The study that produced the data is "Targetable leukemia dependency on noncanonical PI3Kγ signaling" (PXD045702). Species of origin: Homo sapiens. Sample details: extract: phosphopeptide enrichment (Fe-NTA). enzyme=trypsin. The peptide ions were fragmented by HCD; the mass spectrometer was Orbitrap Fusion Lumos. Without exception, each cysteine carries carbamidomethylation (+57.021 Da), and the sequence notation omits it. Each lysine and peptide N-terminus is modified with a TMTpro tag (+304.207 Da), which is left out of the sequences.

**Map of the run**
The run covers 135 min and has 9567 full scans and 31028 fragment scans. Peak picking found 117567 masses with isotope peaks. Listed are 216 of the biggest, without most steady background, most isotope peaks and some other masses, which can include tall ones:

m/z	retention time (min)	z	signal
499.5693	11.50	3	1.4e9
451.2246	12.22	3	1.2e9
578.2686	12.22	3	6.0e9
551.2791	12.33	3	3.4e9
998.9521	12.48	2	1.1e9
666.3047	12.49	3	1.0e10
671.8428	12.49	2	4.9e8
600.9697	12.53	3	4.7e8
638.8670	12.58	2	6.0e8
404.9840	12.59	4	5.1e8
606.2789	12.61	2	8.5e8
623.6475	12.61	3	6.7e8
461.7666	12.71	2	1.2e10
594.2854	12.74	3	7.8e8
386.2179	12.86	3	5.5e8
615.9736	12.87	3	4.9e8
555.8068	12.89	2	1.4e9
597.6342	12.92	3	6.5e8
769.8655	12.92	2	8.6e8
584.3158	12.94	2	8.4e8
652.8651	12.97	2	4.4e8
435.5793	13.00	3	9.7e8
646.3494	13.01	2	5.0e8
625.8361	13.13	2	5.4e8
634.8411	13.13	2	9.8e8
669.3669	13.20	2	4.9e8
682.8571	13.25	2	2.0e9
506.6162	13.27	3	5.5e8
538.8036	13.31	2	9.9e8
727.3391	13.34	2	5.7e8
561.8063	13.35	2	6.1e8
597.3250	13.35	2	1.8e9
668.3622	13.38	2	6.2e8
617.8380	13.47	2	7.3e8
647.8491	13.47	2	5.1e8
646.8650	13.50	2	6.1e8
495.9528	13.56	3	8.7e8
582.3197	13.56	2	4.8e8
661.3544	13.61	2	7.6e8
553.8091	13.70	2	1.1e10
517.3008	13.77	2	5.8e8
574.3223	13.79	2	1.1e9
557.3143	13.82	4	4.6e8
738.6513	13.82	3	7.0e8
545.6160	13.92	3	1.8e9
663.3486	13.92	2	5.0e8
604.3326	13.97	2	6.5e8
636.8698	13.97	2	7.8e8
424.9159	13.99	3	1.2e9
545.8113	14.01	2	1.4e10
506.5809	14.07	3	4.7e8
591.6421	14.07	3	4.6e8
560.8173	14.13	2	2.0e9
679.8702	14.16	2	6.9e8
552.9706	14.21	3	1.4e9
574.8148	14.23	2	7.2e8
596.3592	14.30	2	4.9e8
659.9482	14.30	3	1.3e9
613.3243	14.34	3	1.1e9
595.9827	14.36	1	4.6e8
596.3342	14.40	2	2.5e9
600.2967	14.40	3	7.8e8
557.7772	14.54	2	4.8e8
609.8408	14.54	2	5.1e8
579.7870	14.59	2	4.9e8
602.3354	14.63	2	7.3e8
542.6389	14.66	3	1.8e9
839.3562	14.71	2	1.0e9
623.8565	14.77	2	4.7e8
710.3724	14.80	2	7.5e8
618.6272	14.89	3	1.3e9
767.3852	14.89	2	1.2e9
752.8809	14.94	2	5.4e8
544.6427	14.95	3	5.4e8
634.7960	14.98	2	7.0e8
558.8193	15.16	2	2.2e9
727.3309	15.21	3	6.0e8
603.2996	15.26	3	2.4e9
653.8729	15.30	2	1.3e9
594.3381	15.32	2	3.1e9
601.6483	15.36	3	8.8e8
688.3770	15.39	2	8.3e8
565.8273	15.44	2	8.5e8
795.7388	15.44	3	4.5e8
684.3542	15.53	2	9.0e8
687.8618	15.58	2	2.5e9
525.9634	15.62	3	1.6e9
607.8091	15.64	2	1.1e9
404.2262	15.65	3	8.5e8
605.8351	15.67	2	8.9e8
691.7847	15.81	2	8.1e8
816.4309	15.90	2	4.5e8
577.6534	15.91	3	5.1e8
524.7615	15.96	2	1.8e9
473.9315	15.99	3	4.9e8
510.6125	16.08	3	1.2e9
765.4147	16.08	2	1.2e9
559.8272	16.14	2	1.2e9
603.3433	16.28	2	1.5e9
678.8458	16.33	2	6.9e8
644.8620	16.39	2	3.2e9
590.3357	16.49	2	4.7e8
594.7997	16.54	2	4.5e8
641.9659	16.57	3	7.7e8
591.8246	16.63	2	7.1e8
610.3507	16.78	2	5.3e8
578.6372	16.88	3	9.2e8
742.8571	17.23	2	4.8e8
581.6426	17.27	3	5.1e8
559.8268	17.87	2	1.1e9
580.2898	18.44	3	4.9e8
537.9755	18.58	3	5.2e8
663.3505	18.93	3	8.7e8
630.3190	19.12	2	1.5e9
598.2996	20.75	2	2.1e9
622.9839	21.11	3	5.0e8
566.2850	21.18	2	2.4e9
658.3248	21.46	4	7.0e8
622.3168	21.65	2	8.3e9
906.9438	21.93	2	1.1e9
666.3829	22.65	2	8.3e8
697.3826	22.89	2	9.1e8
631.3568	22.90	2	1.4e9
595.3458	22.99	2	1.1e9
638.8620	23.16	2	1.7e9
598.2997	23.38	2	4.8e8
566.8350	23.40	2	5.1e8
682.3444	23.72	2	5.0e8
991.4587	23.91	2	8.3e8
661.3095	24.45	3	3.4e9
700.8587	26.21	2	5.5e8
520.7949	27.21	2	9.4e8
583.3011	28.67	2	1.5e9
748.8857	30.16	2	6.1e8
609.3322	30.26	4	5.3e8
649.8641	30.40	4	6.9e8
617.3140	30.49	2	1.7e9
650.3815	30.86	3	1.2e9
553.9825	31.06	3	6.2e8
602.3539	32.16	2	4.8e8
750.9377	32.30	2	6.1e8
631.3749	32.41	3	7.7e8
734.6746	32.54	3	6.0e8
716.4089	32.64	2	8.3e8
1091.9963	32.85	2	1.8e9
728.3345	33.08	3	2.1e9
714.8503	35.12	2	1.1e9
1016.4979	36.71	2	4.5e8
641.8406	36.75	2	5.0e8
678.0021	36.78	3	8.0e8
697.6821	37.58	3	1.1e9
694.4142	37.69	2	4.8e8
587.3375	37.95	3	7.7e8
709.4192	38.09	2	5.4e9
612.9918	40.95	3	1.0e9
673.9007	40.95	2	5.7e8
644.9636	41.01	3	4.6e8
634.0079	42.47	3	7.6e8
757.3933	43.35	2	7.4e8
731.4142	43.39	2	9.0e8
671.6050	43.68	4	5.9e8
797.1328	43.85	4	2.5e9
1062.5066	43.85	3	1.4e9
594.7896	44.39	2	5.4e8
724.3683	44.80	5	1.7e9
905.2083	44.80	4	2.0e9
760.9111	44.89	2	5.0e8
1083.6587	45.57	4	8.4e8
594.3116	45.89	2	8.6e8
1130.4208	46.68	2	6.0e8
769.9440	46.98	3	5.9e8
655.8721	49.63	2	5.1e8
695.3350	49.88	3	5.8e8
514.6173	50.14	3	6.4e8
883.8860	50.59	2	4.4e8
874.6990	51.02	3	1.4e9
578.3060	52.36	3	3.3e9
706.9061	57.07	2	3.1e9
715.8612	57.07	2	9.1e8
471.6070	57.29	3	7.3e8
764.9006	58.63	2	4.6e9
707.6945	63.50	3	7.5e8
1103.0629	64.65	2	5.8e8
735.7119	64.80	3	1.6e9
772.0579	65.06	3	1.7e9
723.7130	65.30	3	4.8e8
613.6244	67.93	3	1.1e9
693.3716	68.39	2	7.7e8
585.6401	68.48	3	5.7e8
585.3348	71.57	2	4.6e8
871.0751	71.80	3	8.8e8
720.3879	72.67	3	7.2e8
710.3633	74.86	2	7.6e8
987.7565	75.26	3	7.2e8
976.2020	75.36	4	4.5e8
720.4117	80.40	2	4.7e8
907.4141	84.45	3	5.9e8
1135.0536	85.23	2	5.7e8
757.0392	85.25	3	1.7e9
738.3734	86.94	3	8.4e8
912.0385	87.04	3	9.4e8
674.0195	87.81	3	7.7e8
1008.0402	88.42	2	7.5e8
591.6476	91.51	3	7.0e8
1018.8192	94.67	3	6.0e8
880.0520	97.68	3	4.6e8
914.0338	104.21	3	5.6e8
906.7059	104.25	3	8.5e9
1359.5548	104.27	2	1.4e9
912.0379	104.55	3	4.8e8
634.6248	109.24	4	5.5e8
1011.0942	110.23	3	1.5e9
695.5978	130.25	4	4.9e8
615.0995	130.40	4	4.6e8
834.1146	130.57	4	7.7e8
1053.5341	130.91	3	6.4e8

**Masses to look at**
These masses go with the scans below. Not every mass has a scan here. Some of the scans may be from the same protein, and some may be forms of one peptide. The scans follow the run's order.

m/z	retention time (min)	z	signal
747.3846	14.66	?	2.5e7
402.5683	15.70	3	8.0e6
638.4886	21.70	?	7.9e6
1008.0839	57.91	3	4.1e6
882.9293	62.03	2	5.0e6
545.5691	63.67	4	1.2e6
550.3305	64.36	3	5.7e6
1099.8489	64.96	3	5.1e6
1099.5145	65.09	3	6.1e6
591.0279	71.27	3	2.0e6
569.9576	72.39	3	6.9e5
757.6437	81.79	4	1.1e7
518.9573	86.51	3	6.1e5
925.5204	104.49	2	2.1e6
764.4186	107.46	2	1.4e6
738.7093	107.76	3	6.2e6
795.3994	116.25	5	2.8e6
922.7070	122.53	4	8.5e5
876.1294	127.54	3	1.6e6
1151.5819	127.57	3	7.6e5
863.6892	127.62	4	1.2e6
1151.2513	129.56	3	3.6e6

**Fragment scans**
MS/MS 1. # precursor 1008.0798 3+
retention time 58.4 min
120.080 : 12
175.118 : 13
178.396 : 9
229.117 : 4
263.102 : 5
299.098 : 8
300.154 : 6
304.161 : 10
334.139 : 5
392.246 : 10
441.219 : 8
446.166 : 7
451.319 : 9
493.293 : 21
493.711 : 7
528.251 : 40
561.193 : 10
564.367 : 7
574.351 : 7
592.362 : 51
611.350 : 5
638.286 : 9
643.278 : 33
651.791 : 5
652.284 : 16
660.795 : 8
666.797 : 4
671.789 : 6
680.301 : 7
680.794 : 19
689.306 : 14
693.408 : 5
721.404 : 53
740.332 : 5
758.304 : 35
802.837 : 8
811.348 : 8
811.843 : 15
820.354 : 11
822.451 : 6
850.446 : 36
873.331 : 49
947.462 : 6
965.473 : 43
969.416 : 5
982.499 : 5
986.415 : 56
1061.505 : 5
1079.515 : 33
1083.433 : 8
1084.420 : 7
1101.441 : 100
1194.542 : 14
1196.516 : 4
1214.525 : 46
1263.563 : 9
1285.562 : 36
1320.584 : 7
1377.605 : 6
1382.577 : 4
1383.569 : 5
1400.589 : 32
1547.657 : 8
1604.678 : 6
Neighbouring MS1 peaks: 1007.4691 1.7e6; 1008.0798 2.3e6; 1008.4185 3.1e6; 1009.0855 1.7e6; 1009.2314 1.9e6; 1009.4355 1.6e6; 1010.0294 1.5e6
Marked peaks:
175.12 y1
304.16 y2
441.22 y3
528.25 y4
643.28 y5
758.30 y6
873.33 y7
986.42 y8
493.71 y8++
1101.44 y9
1214.53 y10
1285.56 y11
1400.59 y12
1547.66 y13
1604.68 y14
802.84 y14++
392.25 b1
493.29 b2
592.36 b3
721.40 b4
850.45 b5
965.47 b6
1079.52 b7
1194.54 b8
1083.43 y9-H2O
1084.42 y9-NH3
1196.52 y10-H2O
1382.58 y12-H2O
1383.57 y12-NH3
574.35 b3-H2O
947.46 b6-H2O
1061.51 b7-H2O
1263.56 b9-H3PO4
1320.58 b10-H3PO4
1377.61 b11-H3PO4
564.37 a3
693.41 a4
822.45 a5
229.12 internal VE
263.10 internal FD
300.15 internal DAL
334.14 internal FDA
120.08 F immonium
Leading candidate: STVEEDNDS[+79.9663]GGFDALDLDDDSHER, probability 99%

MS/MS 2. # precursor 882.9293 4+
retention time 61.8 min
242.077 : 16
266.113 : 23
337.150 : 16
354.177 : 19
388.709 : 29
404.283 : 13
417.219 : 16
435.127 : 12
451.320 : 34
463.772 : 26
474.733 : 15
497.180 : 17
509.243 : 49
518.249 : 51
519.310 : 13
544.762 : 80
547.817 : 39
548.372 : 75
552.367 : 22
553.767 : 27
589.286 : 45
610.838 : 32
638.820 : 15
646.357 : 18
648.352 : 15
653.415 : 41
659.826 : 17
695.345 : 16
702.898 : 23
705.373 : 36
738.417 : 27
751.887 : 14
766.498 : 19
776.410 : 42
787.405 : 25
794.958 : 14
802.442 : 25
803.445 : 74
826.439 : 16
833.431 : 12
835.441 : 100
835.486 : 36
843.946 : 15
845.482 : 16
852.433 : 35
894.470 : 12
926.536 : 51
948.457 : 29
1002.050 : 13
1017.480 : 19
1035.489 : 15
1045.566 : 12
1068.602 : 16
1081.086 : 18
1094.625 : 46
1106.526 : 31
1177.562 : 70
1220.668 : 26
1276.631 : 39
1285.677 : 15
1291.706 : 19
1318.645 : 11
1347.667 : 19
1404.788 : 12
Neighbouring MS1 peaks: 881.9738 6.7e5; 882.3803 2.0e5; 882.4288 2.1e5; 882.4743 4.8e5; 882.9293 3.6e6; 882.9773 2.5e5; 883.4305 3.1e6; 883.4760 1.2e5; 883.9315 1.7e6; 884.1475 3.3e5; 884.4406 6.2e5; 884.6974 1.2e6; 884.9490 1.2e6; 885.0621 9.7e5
Marked peaks: no assignments
Leading candidate: unassigned

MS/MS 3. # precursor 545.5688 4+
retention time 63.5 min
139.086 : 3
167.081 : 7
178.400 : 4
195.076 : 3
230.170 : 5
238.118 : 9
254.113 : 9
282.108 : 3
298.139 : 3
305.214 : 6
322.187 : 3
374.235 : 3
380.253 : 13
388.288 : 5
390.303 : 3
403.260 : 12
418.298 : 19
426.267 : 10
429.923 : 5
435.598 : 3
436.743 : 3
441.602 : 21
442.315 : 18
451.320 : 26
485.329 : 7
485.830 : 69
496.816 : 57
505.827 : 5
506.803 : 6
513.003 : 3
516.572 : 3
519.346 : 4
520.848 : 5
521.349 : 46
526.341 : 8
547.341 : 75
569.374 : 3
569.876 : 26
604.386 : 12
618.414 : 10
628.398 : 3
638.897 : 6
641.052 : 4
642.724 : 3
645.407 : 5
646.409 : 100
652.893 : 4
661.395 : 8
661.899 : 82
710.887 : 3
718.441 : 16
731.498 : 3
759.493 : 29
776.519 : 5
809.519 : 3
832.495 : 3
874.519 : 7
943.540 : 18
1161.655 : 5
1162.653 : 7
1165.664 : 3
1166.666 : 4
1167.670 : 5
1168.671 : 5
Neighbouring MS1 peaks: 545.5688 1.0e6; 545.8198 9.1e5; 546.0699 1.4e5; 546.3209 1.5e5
Marked peaks:
451.32 y1
442.32 y2++
485.83 y3++
521.35 y4++
569.88 y5++
380.25 y5+++
710.89 y7++
418.30 b1
547.34 b2
646.41 b3
759.49 b4
874.52 b5
604.39 y6-H3PO4++
661.90 y7-H3PO4++
718.44 y8-H3PO4++
832.50 y10-H3PO4++
628.40 b3-H2O
943.54 b6-H3PO4
390.30 a1
519.35 a2
618.41 a3
731.50 a4
305.21 cleaved tag
Leading candidate: IEVLDS[+79.9663]PASKK, probability 99%

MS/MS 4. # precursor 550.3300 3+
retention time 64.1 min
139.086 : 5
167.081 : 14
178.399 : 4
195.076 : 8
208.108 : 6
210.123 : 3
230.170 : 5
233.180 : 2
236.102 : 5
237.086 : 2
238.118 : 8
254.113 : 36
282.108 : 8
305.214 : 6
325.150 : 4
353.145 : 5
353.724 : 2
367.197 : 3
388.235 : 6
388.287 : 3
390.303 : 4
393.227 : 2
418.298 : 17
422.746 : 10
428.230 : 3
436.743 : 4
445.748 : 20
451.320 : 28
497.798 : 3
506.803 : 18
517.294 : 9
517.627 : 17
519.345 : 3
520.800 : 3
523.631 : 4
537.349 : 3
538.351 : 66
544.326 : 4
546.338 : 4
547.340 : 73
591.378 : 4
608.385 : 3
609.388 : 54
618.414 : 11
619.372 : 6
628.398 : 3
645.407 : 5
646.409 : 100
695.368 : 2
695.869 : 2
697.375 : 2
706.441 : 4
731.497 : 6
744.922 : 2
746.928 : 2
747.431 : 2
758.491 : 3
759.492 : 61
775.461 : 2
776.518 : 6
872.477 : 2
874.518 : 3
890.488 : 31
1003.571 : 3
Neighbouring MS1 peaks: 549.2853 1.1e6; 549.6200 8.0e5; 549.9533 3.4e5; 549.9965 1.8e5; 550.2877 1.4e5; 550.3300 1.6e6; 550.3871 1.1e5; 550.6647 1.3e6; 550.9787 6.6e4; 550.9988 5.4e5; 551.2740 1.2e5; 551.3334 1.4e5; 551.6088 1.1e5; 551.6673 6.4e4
Compared with scan 3, the neutral mass is about 530.28 Da lighter. Recurring here: scan 3's b1, b2, b3, b4, b5 and y1. Moved by the same mass, divided by the ion's charge: that scan's y7++ to 445.75 (y6++ here).
Marked peaks:
451.32 y1
538.35 y2
609.39 y3
706.44 y4
353.72 y4++
775.46 y5
388.24 y5++
890.49 y6
445.75 y6++
1003.57 y7
418.30 b1
547.34 b2
646.41 b3
759.49 b4
874.52 b5
591.38 y3-H2O
872.48 y6-H2O
436.74 y6-H2O++
628.40 b3-H2O
390.30 a1
519.35 a2
618.41 a3
731.50 a4
544.33 precursor-H2O+++
139.09 internal S[-18.0106]P-CO
167.08 internal S[-18.0106]P
238.12 internal S[-18.0106]PA
282.11 internal DS[-18.0106]P
325.15 internal S[-18.0106]PAS
353.15 internal DS[-18.0106]PA
305.21 cleaved tag
Leading candidate: IEVLDS[-18.0106]PASK, probability 90%

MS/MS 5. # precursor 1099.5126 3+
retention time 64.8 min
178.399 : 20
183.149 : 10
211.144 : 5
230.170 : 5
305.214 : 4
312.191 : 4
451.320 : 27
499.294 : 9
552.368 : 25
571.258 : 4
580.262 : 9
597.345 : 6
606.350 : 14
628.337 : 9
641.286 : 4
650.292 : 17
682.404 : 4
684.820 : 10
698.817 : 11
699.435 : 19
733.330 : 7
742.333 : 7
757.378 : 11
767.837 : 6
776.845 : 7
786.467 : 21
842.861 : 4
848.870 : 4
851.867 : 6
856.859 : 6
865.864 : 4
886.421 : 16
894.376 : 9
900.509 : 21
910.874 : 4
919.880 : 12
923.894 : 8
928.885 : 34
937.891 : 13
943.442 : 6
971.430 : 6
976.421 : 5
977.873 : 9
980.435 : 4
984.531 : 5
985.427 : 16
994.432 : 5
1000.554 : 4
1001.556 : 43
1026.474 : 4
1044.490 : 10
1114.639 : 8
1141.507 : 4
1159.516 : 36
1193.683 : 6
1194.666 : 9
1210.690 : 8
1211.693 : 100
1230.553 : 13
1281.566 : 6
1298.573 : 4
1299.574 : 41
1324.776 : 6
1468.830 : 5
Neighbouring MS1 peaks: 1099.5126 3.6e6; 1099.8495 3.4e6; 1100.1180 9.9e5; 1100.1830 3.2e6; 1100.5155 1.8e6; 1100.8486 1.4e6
Marked peaks:
451.32 y1
552.37 y2
699.44 y3
786.47 y4
900.51 y5
1001.56 y6
1114.64 y7
1211.69 y8
606.35 y8++
1324.78 y9
1468.83 y11
499.29 b2
628.34 b3
757.38 b4
886.42 b5
943.44 b6
1044.49 b7
1159.52 b8
580.26 b8++
1230.55 b9
682.40 y3-NH3
984.53 y6-NH3
1193.68 y8-H2O
1194.67 y8-NH3
597.35 y8-H2O++
1026.47 b7-H2O
1141.51 b8-H2O
571.26 b8-H2O++
650.29 b10-H3PO4++
698.82 b11-H3PO4++
742.33 b12-H3PO4++
865.86 b14-H3PO4++
894.38 b15-H3PO4++
937.89 b16-H3PO4++
977.87 b16-H2O++
994.43 b17-H3PO4++
183.15 internal LP-CO
211.14 internal LP
312.19 internal PIT
305.21 cleaved tag
Leading candidate: GHEEEGTDAS[+79.9663]PSSCGSLPITNSFTK, probability 99%

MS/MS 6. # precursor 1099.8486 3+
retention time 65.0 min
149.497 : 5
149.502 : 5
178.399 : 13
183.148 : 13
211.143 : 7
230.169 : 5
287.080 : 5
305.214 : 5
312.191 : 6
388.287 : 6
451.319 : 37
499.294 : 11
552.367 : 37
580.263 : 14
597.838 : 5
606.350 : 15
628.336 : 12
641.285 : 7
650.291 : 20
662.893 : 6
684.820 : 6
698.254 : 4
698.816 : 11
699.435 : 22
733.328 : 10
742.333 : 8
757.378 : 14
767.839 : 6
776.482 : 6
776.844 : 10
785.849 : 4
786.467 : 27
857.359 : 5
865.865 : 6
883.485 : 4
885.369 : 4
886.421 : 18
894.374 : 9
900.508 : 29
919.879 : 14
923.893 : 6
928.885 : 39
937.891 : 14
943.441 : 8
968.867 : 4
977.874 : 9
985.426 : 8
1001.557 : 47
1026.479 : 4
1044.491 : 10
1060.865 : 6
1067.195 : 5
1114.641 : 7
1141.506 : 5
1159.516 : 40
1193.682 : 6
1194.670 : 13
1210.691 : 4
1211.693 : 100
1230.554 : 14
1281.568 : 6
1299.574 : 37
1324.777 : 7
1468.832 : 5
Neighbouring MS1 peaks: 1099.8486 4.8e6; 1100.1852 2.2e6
Marked peaks:
451.32 y1
552.37 y2
699.44 y3
786.47 y4
900.51 y5
1001.56 y6
1114.64 y7
1211.69 y8
606.35 y8++
1324.78 y9
662.89 y9++
1468.83 y11
499.29 b2
628.34 b3
757.38 b4
886.42 b5
943.44 b6
1044.49 b7
1159.52 b8
580.26 b8++
1230.55 b9
883.49 y5-NH3
1193.68 y8-H2O
1194.67 y8-NH3
597.84 y8-NH3++
1026.48 b7-H2O
1141.51 b8-H2O
650.29 b10-H3PO4++
698.82 b11-H3PO4++
742.33 b12-H3PO4++
785.85 b13-H3PO4++
865.87 b14-H3PO4++
894.37 b15-H3PO4++
937.89 b16-H3PO4++
977.87 b16-H2O++
183.15 internal LP-CO
211.14 internal LP
312.19 internal PIT
305.21 cleaved tag
Leading candidate: GHEEEGTDAS[+79.9663]PSSCGSLPITNSFTK with an M+1 precursor, probability 99%

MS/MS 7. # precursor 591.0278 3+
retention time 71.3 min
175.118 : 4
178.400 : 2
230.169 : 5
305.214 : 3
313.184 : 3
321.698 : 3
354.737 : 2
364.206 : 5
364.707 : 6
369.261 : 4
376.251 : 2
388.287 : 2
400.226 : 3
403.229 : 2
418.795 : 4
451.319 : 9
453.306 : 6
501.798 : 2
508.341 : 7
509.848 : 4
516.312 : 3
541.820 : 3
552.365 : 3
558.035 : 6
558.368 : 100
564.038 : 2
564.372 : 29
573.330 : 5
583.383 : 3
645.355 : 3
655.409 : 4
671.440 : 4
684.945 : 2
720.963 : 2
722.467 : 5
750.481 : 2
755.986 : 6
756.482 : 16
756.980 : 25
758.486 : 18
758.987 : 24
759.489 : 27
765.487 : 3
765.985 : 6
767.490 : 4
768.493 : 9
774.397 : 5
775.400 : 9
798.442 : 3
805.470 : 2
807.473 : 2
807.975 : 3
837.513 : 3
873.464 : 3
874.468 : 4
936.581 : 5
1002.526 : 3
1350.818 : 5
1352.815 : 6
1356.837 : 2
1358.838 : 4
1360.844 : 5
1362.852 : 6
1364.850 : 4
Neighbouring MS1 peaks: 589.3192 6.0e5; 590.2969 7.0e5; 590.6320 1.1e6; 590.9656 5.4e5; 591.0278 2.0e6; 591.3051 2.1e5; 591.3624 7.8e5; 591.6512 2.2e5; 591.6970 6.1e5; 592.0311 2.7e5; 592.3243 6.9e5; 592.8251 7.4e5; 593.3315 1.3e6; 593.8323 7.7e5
Marked peaks:
451.32 y1
508.34 y2
655.41 y3
768.49 y4
369.26 b1++
418.80 b2++
750.48 y4-H2O
837.51 y5-H3PO4
936.58 y6-H3PO4
453.31 b3-H3PO4++
509.85 b4-H3PO4++
583.38 b5-H3PO4++
558.37 precursor-H3PO4+++
305.21 cleaved tag
Leading candidate: KVS[+79.9663]LFGK, probability 99%

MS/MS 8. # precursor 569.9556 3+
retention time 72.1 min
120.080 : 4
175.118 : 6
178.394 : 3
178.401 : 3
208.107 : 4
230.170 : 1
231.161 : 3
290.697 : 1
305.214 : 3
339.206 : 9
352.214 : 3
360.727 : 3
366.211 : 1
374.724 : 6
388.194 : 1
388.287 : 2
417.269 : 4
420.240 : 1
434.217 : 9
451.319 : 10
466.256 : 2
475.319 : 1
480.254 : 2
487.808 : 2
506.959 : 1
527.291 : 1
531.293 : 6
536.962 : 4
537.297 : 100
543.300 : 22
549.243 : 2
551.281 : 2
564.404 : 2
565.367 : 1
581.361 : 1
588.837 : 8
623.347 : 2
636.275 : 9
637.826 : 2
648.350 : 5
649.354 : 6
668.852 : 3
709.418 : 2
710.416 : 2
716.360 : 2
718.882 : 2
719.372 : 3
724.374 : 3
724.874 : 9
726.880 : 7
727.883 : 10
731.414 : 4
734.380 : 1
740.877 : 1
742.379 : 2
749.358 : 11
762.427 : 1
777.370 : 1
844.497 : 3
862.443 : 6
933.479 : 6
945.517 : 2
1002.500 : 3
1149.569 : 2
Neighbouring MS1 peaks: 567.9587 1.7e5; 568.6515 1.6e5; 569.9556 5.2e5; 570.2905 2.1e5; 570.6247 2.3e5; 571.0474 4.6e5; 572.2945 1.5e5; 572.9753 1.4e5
Marked peaks:
175.12 y1
434.22 y3
549.24 y4
636.28 y5
749.36 y6
862.44 y7
933.48 y8
231.16 b1++
388.19 b3++
480.25 b5++
637.83 b8++
1002.50 y9-H3PO4
1149.57 y10-H3PO4
339.21 b3-H3PO4++
374.72 b4-H3PO4++
487.81 b6-H3PO4++
588.84 b8-H3PO4++
668.85 b9-H3PO4++
537.30 precursor-H3PO4+++
120.08 F immonium
305.21 cleaved tag
Leading candidate: RFS[+79.9663]ALLSDCVR, probability 99%

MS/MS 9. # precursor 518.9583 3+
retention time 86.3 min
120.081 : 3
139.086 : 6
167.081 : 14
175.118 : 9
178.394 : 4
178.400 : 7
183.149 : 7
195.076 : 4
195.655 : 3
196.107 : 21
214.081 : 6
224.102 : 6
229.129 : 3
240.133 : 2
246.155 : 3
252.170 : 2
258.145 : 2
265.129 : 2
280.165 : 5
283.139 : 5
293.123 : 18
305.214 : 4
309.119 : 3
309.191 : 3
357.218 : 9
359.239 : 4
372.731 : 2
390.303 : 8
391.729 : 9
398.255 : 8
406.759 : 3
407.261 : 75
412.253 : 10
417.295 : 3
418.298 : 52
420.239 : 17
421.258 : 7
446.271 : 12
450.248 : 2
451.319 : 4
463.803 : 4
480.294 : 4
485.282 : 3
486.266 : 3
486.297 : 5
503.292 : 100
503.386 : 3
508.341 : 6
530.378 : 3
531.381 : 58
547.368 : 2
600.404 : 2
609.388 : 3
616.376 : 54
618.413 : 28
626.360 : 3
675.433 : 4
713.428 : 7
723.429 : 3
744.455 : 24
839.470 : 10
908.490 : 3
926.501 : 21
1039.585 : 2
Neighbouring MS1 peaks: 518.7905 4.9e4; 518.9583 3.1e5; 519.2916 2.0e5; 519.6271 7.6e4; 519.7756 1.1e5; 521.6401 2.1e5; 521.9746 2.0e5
Marked peaks:
175.12 y1
246.16 y2
359.24 y3
446.27 y4
503.29 y5
616.38 y6
713.43 y7
357.22 y7++
418.30 b1
531.38 b2
618.41 b3
675.43 b4
229.13 y2-NH3
485.28 y5-H2O
486.27 y5-NH3
391.73 y8-H3PO4++
839.47 y9-H3PO4
420.24 y9-H3PO4++
926.50 y10-H3PO4
1039.59 y11-H3PO4
600.40 b3-H2O
744.46 b5-H3PO4
390.30 a1
503.39 a2
486.30 precursor-H3PO4+++
240.13 internal ISG-H2O
258.15 internal ISG
305.21 cleaved tag
Leading candidate: IISGS[+79.9663]PLGSLAR, probability 99%

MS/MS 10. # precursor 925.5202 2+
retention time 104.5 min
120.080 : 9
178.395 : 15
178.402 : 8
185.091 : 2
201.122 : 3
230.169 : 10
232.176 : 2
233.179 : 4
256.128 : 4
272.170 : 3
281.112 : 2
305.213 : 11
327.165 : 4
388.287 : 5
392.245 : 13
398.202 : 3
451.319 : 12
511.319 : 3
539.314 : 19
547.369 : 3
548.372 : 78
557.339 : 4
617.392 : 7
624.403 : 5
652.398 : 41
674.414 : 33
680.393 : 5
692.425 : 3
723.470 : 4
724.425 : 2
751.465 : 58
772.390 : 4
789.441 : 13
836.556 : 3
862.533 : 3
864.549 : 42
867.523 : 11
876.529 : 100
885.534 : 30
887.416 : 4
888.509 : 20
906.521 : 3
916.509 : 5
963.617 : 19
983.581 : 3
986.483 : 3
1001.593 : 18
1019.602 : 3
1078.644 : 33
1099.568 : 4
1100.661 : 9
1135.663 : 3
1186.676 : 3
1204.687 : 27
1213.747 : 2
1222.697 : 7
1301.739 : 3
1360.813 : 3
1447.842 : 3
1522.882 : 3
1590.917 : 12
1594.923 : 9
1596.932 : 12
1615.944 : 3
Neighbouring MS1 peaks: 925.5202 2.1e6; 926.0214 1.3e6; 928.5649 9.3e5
Marked peaks:
451.32 y1
548.37 y2
772.39 y4
887.42 y5
986.48 y6
1099.57 y7
392.25 b1
539.31 b2
652.40 b3
751.47 b4
864.55 b5
963.62 b6
1078.64 b7
1135.66 b8
617.39 y3-H3PO4
674.41 y4-H3PO4
789.44 y5-H3PO4
888.51 y6-H3PO4
1001.59 y7-H3PO4
1100.66 y8-H3PO4
1213.75 y9-H3PO4
1360.81 y10-H3PO4
1204.69 b9-H3PO4
1301.74 b10-H3PO4
511.32 a2
624.40 a3
723.47 a4
836.56 a5
876.53 precursor-H3PO4++
916.51 precursor-H2O++
120.08 F immonium
305.21 cleaved tag
Leading candidate: SFLVIVDGS[+79.9663]PK, probability 99%

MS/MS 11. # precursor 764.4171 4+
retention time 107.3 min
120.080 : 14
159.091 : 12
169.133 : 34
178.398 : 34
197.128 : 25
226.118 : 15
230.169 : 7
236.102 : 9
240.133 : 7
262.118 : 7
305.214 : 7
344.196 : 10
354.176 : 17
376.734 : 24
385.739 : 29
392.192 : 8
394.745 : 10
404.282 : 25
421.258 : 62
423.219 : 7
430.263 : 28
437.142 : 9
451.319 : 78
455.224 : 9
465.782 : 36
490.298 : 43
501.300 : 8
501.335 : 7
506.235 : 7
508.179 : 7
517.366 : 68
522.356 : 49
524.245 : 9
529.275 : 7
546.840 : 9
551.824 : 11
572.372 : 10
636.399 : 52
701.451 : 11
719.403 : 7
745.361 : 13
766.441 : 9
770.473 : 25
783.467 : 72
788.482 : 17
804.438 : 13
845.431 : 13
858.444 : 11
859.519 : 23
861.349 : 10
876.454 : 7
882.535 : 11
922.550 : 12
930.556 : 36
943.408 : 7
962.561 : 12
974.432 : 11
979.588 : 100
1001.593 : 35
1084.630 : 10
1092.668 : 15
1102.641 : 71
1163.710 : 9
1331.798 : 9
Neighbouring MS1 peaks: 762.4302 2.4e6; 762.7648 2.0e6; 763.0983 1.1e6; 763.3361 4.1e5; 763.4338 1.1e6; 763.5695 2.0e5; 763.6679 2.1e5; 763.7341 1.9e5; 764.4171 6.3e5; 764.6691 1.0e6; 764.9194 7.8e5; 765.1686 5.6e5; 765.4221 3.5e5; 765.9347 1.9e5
Marked peaks:
451.32 y1
522.36 y2
636.40 y3
783.47 y4
882.54 y5
979.59 y6
490.30 y6++
1092.67 y7
546.84 y7++
1163.71 y8
1331.80 y10
404.28 b1
517.37 b2
701.45 b4
788.48 b5
859.52 b6
930.56 b7
1001.59 b8
1102.64 b9
766.44 y4-NH3
962.56 y6-NH3
770.47 b5-H2O
1084.63 b9-H2O
169.13 internal PV-CO
197.13 internal PV
226.12 internal PQ
240.13 internal PAA
262.12 internal FN
344.20 internal PVF
354.18 internal PQQ
437.14 internal TS[+79.9663]PA
455.22 internal TPQQ
529.28 internal PVFNA
120.08 F immonium
305.21 cleaved tag
Leading candidate: VLPSSAAATPQQTS[+79.9663]PAALPVFNAK, probability 90% / VLPSSAAATPQQT[+79.9663]SPAALPVFNAK, probability 10%
The site of the modification is ambiguous.

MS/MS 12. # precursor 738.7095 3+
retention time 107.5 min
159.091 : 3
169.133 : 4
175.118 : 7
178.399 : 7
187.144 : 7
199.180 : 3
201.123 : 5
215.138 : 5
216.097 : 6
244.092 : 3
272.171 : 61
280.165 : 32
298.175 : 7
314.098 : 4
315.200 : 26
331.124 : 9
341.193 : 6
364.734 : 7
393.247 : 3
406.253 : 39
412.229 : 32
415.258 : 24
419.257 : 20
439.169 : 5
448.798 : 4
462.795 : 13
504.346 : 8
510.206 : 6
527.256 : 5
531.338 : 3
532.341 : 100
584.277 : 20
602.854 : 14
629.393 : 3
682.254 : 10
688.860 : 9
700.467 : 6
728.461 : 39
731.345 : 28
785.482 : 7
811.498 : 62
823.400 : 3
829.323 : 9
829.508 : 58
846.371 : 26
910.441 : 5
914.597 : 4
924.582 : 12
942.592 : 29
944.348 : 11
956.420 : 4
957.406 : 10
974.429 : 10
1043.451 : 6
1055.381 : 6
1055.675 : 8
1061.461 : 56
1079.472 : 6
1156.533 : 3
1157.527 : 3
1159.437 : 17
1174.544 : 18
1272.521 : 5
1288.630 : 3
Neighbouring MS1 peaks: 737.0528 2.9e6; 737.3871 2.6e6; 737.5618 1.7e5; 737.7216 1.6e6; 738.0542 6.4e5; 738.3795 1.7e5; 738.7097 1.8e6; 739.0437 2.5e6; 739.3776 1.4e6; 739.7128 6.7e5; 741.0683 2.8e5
Marked peaks:
175.12 y1
272.17 y2
439.17 y3
510.21 y4
682.25 y6
829.32 y7
944.35 y8
1159.44 y10
1272.52 y11
419.26 b1
532.34 b2
629.39 b3
728.46 b4
829.51 b5
942.59 b6
1055.68 b7
341.19 y3-H3PO4
412.23 y4-H3PO4
527.26 y5-H3PO4
584.28 y6-H3PO4
731.35 y7-H3PO4
846.37 y8-H3PO4
974.43 y9-H3PO4
1055.38 y9-NH3
1061.46 y10-H3PO4
1174.54 y11-H3PO4
811.50 b5-H2O
924.58 b6-H2O
504.35 a2
700.47 a4
914.60 a6
187.14 internal TI-CO
201.12 internal VT
215.14 internal TI
216.10 internal SQ
244.09 internal QD
280.17 internal PVT-H2O
298.18 internal PVT
331.12 internal SQD
Leading candidate: NLPVTIISQDFGDAS[+79.9663]PR, probability 99%

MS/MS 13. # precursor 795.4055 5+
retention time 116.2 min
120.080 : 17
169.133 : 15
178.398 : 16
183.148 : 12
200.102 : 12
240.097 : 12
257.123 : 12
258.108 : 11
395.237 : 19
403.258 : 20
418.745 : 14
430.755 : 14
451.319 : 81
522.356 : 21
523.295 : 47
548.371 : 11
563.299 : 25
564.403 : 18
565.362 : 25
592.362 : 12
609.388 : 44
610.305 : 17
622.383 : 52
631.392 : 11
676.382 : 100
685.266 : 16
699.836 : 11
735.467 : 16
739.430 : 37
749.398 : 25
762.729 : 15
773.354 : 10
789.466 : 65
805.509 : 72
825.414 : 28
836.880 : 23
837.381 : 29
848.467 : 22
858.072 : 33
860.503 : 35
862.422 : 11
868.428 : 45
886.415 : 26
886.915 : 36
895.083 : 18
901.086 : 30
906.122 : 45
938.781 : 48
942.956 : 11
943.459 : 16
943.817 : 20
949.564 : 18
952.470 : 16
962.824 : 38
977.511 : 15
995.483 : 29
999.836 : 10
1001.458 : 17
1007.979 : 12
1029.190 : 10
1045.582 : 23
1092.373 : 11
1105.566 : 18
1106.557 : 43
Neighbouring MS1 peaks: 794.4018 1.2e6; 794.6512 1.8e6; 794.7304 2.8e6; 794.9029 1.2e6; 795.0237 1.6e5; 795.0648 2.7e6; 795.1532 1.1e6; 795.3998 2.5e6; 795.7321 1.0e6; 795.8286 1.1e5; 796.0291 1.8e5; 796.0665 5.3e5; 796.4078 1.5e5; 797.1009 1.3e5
Marked peaks:
451.32 y1
631.39 y8++
858.07 y19+++
901.09 y20+++
938.78 y21+++
995.48 y23+++
563.30 b2
676.38 b3
789.47 b4
860.50 b5
1045.58 b7
622.38 y8-H2O++
257.12 internal AQG
Leading candidate: EELIAQGLLESEDRPAEDS[+79.9663]EDEVLAELRK with an M+1 precursor, probability 45% / EELIAQGLLES[+79.9663]EDRPAEDSEDEVLAELRK with an M+1 precursor, probability 45%
The site of the modification is ambiguous.

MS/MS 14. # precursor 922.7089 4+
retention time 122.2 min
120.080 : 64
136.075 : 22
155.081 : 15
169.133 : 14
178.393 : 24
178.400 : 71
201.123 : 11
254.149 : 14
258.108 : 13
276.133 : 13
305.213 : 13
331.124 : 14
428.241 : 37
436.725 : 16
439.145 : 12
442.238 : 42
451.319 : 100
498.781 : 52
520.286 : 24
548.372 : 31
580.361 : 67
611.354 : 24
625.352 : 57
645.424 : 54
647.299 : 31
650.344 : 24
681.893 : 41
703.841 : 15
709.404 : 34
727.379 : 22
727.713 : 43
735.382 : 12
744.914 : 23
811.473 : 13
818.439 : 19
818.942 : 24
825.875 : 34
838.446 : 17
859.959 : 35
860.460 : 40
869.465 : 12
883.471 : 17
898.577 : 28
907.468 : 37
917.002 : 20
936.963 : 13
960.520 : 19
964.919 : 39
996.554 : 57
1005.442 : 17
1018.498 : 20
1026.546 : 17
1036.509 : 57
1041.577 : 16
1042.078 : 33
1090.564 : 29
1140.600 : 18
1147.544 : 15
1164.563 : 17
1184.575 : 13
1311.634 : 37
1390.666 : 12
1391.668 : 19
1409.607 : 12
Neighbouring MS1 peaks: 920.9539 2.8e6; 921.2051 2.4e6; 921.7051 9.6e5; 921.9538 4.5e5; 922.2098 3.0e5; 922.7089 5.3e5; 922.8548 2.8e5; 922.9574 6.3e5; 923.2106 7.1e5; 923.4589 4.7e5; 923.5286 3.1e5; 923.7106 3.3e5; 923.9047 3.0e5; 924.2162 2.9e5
Marked peaks:
451.32 y1
580.36 y2
709.40 y3
838.45 y4
1005.44 y5
1409.61 y8
883.47 b5
442.24 b5++
996.55 b6
498.78 b6++
625.35 b9++
681.89 b10++
818.44 b13++
1090.56 b18++
907.47 y5-H3PO4
1036.51 y6-H3PO4
1164.56 y7-H3PO4
1311.63 y8-H3PO4
898.58 b6-H3PO4
744.91 b12-H2O++
859.96 b14-H2O++
860.46 b14-NH3++
917.00 b15-NH3++
1041.58 b18-H3PO4++
155.08 internal PG
201.12 internal LS
254.15 internal PGV
258.11 internal QE
276.13 internal FQ
331.12 internal SNE
120.08 F immonium
305.21 cleaved tag
818.94 b13++ iso1
1042.08 b18-H3PO4++ iso1
Leading candidate: RAS[+79.9663]AILPGVLGSETLSNEVFQES[+79.9663]EEEK, probability 99%

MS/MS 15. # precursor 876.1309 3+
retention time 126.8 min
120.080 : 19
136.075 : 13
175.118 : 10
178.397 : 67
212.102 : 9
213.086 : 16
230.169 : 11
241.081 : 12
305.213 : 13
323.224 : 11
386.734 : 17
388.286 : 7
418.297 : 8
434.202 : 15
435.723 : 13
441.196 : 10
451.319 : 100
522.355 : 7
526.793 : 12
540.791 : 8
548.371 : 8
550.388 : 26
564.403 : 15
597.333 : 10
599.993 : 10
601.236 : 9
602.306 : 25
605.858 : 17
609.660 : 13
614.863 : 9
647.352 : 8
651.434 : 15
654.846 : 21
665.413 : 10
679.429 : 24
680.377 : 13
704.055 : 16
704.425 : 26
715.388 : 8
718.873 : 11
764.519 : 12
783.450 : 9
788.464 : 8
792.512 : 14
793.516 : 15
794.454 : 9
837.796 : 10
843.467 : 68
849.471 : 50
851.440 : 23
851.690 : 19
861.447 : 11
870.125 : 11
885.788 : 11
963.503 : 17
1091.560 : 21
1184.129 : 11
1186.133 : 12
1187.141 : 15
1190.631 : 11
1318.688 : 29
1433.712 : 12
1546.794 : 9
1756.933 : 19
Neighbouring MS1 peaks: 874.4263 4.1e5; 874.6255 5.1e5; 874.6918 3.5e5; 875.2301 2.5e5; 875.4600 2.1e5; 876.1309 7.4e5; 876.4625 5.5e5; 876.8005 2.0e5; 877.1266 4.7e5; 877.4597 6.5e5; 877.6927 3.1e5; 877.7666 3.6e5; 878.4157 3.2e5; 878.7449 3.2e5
Marked peaks:
175.12 y1
602.31 y5
715.39 y6
963.50 y8
1091.56 y9
1190.63 y10
1318.69 y11
1433.71 y12
1546.79 y13
1756.93 y15
418.30 b1
435.72 b4++
540.79 b6++
597.33 b7++
654.85 b8++
718.87 b9++
386.73 b4-H3PO4++
605.86 b8-H3PO4++
783.45 b11-H3PO4++
843.47 precursor-H3PO4+++
870.13 precursor-H2O+++
120.08 F immonium
305.21 cleaved tag
Leading candidate: IERS[+79.9663]PLLDQVQTFLPQMAR, probability 99%

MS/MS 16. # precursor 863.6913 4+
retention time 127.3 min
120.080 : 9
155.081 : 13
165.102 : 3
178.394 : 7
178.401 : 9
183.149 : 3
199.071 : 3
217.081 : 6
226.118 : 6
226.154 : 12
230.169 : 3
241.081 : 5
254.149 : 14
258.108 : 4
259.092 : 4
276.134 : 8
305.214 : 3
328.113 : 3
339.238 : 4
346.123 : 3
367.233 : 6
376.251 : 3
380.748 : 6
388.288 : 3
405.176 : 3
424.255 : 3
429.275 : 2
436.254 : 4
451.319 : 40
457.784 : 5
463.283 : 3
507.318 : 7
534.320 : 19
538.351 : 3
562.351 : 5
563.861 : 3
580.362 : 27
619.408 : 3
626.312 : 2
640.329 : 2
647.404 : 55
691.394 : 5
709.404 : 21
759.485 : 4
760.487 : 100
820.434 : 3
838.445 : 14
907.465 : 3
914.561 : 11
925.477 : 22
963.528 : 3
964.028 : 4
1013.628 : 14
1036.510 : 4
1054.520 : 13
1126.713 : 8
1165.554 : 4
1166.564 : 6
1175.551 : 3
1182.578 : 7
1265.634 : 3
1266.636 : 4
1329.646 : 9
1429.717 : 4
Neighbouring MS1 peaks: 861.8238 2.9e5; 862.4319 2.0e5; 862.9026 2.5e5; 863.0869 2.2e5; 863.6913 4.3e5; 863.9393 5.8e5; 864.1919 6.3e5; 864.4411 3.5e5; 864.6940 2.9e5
Relative to scan 14, the neutral mass is about 236.07 Da lighter. Shared peaks include that scan's y1, y2, y3 and y4. Shifted by that mass: scan 14's b5 to 647.40 (b4 here), b6 to 760.49 (b5 here).
Marked peaks:
451.32 y1
580.36 y2
709.40 y3
838.45 y4
925.48 y5
1054.52 y6
1182.58 y7
1329.65 y8
376.25 b1
463.28 b2
534.32 b3
647.40 b4
760.49 b5
914.56 b7
1013.63 b8
1126.71 b9
562.35 y2-H2O
691.39 y3-H2O
820.43 y4-H2O
907.47 y5-H2O
1036.51 y6-H2O
1165.55 y7-NH3
619.41 a4
155.08 internal PG
199.07 internal SE-H2O
217.08 internal SE
241.08 internal EE-H2O
254.15 internal PGV
258.11 internal QE
259.09 internal EE
276.13 internal FQ
328.11 internal ESE-H2O
346.12 internal ESE
367.23 internal LPGV
405.18 internal FQE
424.26 internal PGVLG
120.08 F immonium
305.21 cleaved tag
Leading candidate: ASAILPGVLGSETLS[+79.9663]NEVFQESEEEK, probability 60% / ASAILPGVLGSET[+79.9663]LSNEVFQESEEEK, probability 30% / ASAILPGVLGS[+79.9663]ETLSNEVFQESEEEK, probability 10%
The site of the modification is ambiguous.

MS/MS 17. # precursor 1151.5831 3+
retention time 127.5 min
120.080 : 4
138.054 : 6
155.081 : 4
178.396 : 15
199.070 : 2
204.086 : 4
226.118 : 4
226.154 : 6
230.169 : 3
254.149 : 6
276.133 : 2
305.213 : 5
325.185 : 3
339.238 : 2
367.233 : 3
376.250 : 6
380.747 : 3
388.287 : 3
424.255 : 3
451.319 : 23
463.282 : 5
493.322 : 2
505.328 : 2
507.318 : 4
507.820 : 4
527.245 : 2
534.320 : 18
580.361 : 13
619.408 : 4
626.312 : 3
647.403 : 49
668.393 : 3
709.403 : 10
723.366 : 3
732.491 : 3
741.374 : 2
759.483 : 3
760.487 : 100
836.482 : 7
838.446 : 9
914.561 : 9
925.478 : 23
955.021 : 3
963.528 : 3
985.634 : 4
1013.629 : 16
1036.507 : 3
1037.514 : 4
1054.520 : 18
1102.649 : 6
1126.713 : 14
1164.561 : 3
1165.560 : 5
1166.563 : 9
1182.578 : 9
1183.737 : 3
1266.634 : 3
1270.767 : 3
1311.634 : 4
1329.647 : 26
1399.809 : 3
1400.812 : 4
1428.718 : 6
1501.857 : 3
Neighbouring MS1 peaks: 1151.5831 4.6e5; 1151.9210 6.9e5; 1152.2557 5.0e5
Marked peaks:
451.32 y1
580.36 y2
709.40 y3
838.45 y4
925.48 y5
1054.52 y6
1182.58 y7
1329.65 y8
1428.72 y9
376.25 b1
463.28 b2
534.32 b3
647.40 b4
760.49 b5
914.56 b7
1013.63 b8
1126.71 b9
1183.74 b10
1270.77 b11
1399.81 b12
1036.51 y6-H2O
1164.56 y7-H2O
1165.56 y7-NH3
1311.63 y8-H2O
619.41 a4
732.49 a5
985.63 a8
155.08 internal PG
254.15 internal PGV
276.13 internal FQ
367.23 internal LPGV
424.26 internal PGVLG
120.08 F immonium
305.21 cleaved tag
1037.51 y6-H2O iso1
1166.56 y7-NH3 iso1
1400.81 b12 iso1
Leading candidate: ASAILPGVLGSETLS[+79.9663]NEVFQESEEEK with an M+1 precursor, probability 65% / ASAILPGVLGSET[+79.9663]LSNEVFQESEEEK with an M+1 precursor, probability 35%
The site of the modification is ambiguous.

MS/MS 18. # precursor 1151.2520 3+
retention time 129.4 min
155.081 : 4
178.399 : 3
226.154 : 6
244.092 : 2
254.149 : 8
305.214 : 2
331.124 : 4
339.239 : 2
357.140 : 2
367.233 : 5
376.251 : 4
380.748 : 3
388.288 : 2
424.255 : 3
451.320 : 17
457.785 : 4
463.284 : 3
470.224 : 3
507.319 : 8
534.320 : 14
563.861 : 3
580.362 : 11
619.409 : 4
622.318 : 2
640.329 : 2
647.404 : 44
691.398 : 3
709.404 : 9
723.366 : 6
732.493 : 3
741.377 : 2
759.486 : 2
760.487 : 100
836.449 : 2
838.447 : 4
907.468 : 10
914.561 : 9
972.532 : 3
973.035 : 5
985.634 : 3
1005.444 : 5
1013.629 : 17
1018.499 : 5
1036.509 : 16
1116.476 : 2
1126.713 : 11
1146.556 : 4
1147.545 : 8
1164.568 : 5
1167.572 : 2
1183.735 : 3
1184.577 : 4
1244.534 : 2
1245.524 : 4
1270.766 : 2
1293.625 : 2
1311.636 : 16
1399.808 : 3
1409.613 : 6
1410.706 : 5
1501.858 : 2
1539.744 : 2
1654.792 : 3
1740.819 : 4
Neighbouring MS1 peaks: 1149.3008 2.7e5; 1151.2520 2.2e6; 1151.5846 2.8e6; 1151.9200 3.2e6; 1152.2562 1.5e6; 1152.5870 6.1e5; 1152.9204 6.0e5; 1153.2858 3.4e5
Against scan 14, this peptide measures about 236.07 Da lighter. Shared peaks include that scan's y1, y2, y3, y4, y5 and y8. Shifted by that mass: scan 14's b5 to 647.40 (b4 here), b6 to 760.49 (b5 here).
Marked peaks:
451.32 y1
580.36 y2
709.40 y3
838.45 y4
1005.44 y5
1409.61 y8
376.25 b1
463.28 b2
534.32 b3
647.40 b4
760.49 b5
914.56 b7
1013.63 b8
1126.71 b9
1183.74 b10
1270.77 b11
1399.81 b12
691.40 y3-H2O
907.47 y5-H3PO4
1036.51 y6-H3PO4
1116.48 y6-H2O
1164.57 y7-H3PO4
1244.53 y7-H2O
1245.52 y7-NH3
1311.64 y8-H3PO4
1410.71 y9-H3PO4
1539.74 y10-H3PO4
1740.82 y12-H3PO4
619.41 a4
732.49 a5
985.63 a8
155.08 internal PG
244.09 internal NE
254.15 internal PGV
331.12 internal SNE
367.23 internal LPGV
424.26 internal PGVLG
305.21 cleaved tag
Leading candidate: ASAILPGVLGSETLSNEVFQES[+79.9663]EEEK, probability 99%

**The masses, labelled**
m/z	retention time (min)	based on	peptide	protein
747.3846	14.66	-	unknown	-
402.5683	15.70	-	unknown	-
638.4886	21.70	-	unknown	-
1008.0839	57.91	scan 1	STVEEDNDS[+79.9663]GGFDALDLDDDSHER	CARD11
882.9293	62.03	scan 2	unknown	-
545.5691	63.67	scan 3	IEVLDS[+79.9663]PASKK	NOPCHAP1
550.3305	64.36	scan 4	IEVLDS[-18.0106]PASK	NOPCHAP1
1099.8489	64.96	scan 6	GHEEEGTDAS[+79.9663]PSSCGSLPITNSFTK with an M+1 precursor	CARD11
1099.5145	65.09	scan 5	GHEEEGTDAS[+79.9663]PSSCGSLPITNSFTK	CARD11
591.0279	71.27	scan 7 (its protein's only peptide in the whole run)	KVS[+79.9663]LFGK	NDC80 (rests on one peptide)
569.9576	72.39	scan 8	RFS[+79.9663]ALLSDCVR	NIBAN1
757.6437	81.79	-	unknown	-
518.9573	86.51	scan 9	IISGS[+79.9663]PLGSLAR	CARD11
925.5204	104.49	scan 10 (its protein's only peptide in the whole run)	SFLVIVDGS[+79.9663]PK	GZF1 (rests on one peptide)
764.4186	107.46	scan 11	VLPSSAAATPQQTS[+79.9663]PAALPVFNAK (site uncertain)	EPC1
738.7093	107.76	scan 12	NLPVTIISQDFGDAS[+79.9663]PR	CARD11
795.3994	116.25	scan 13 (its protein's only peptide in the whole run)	EELIAQGLLESEDRPAEDS[+79.9663]EDEVLAELRK with an M+1 precursor (site uncertain)	TADA3 (rests on one peptide)
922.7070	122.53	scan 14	RAS[+79.9663]AILPGVLGSETLSNEVFQES[+79.9663]EEEK	NIBAN1
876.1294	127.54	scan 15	IERS[+79.9663]PLLDQVQTFLPQMAR	NOPCHAP1
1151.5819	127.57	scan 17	ASAILPGVLGSETLS[+79.9663]NEVFQESEEEK with an M+1 precursor (site uncertain)	NIBAN1
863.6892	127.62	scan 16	ASAILPGVLGSETLS[+79.9663]NEVFQESEEEK (site uncertain)	NIBAN1
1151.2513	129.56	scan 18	ASAILPGVLGSETLSNEVFQES[+79.9663]EEEK	NIBAN1

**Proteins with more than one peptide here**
- Scans 1, 5, 6, 9 and 12: 4 peptides of Caspase recruitment domain-containing protein 11 (CARD11, Q9BXL7). These scans cover residues 452-468, 526-550, 585-608 and 921-932 of its 1154 residues.
- Scans 3, 4 and 15: 3 peptides of NOP protein chaperone 1 (NOPCHAP1, Q8N5I9). These scans cover residues 63-81 and 173-183 of its 185 residues.
- Scans 8, 14, 16, 17 and 18: 3 peptides of Protein Niban 1 (NIBAN1, Q9BZQ8). These scans cover residues 186-196 and 600-626 of its 928 residues.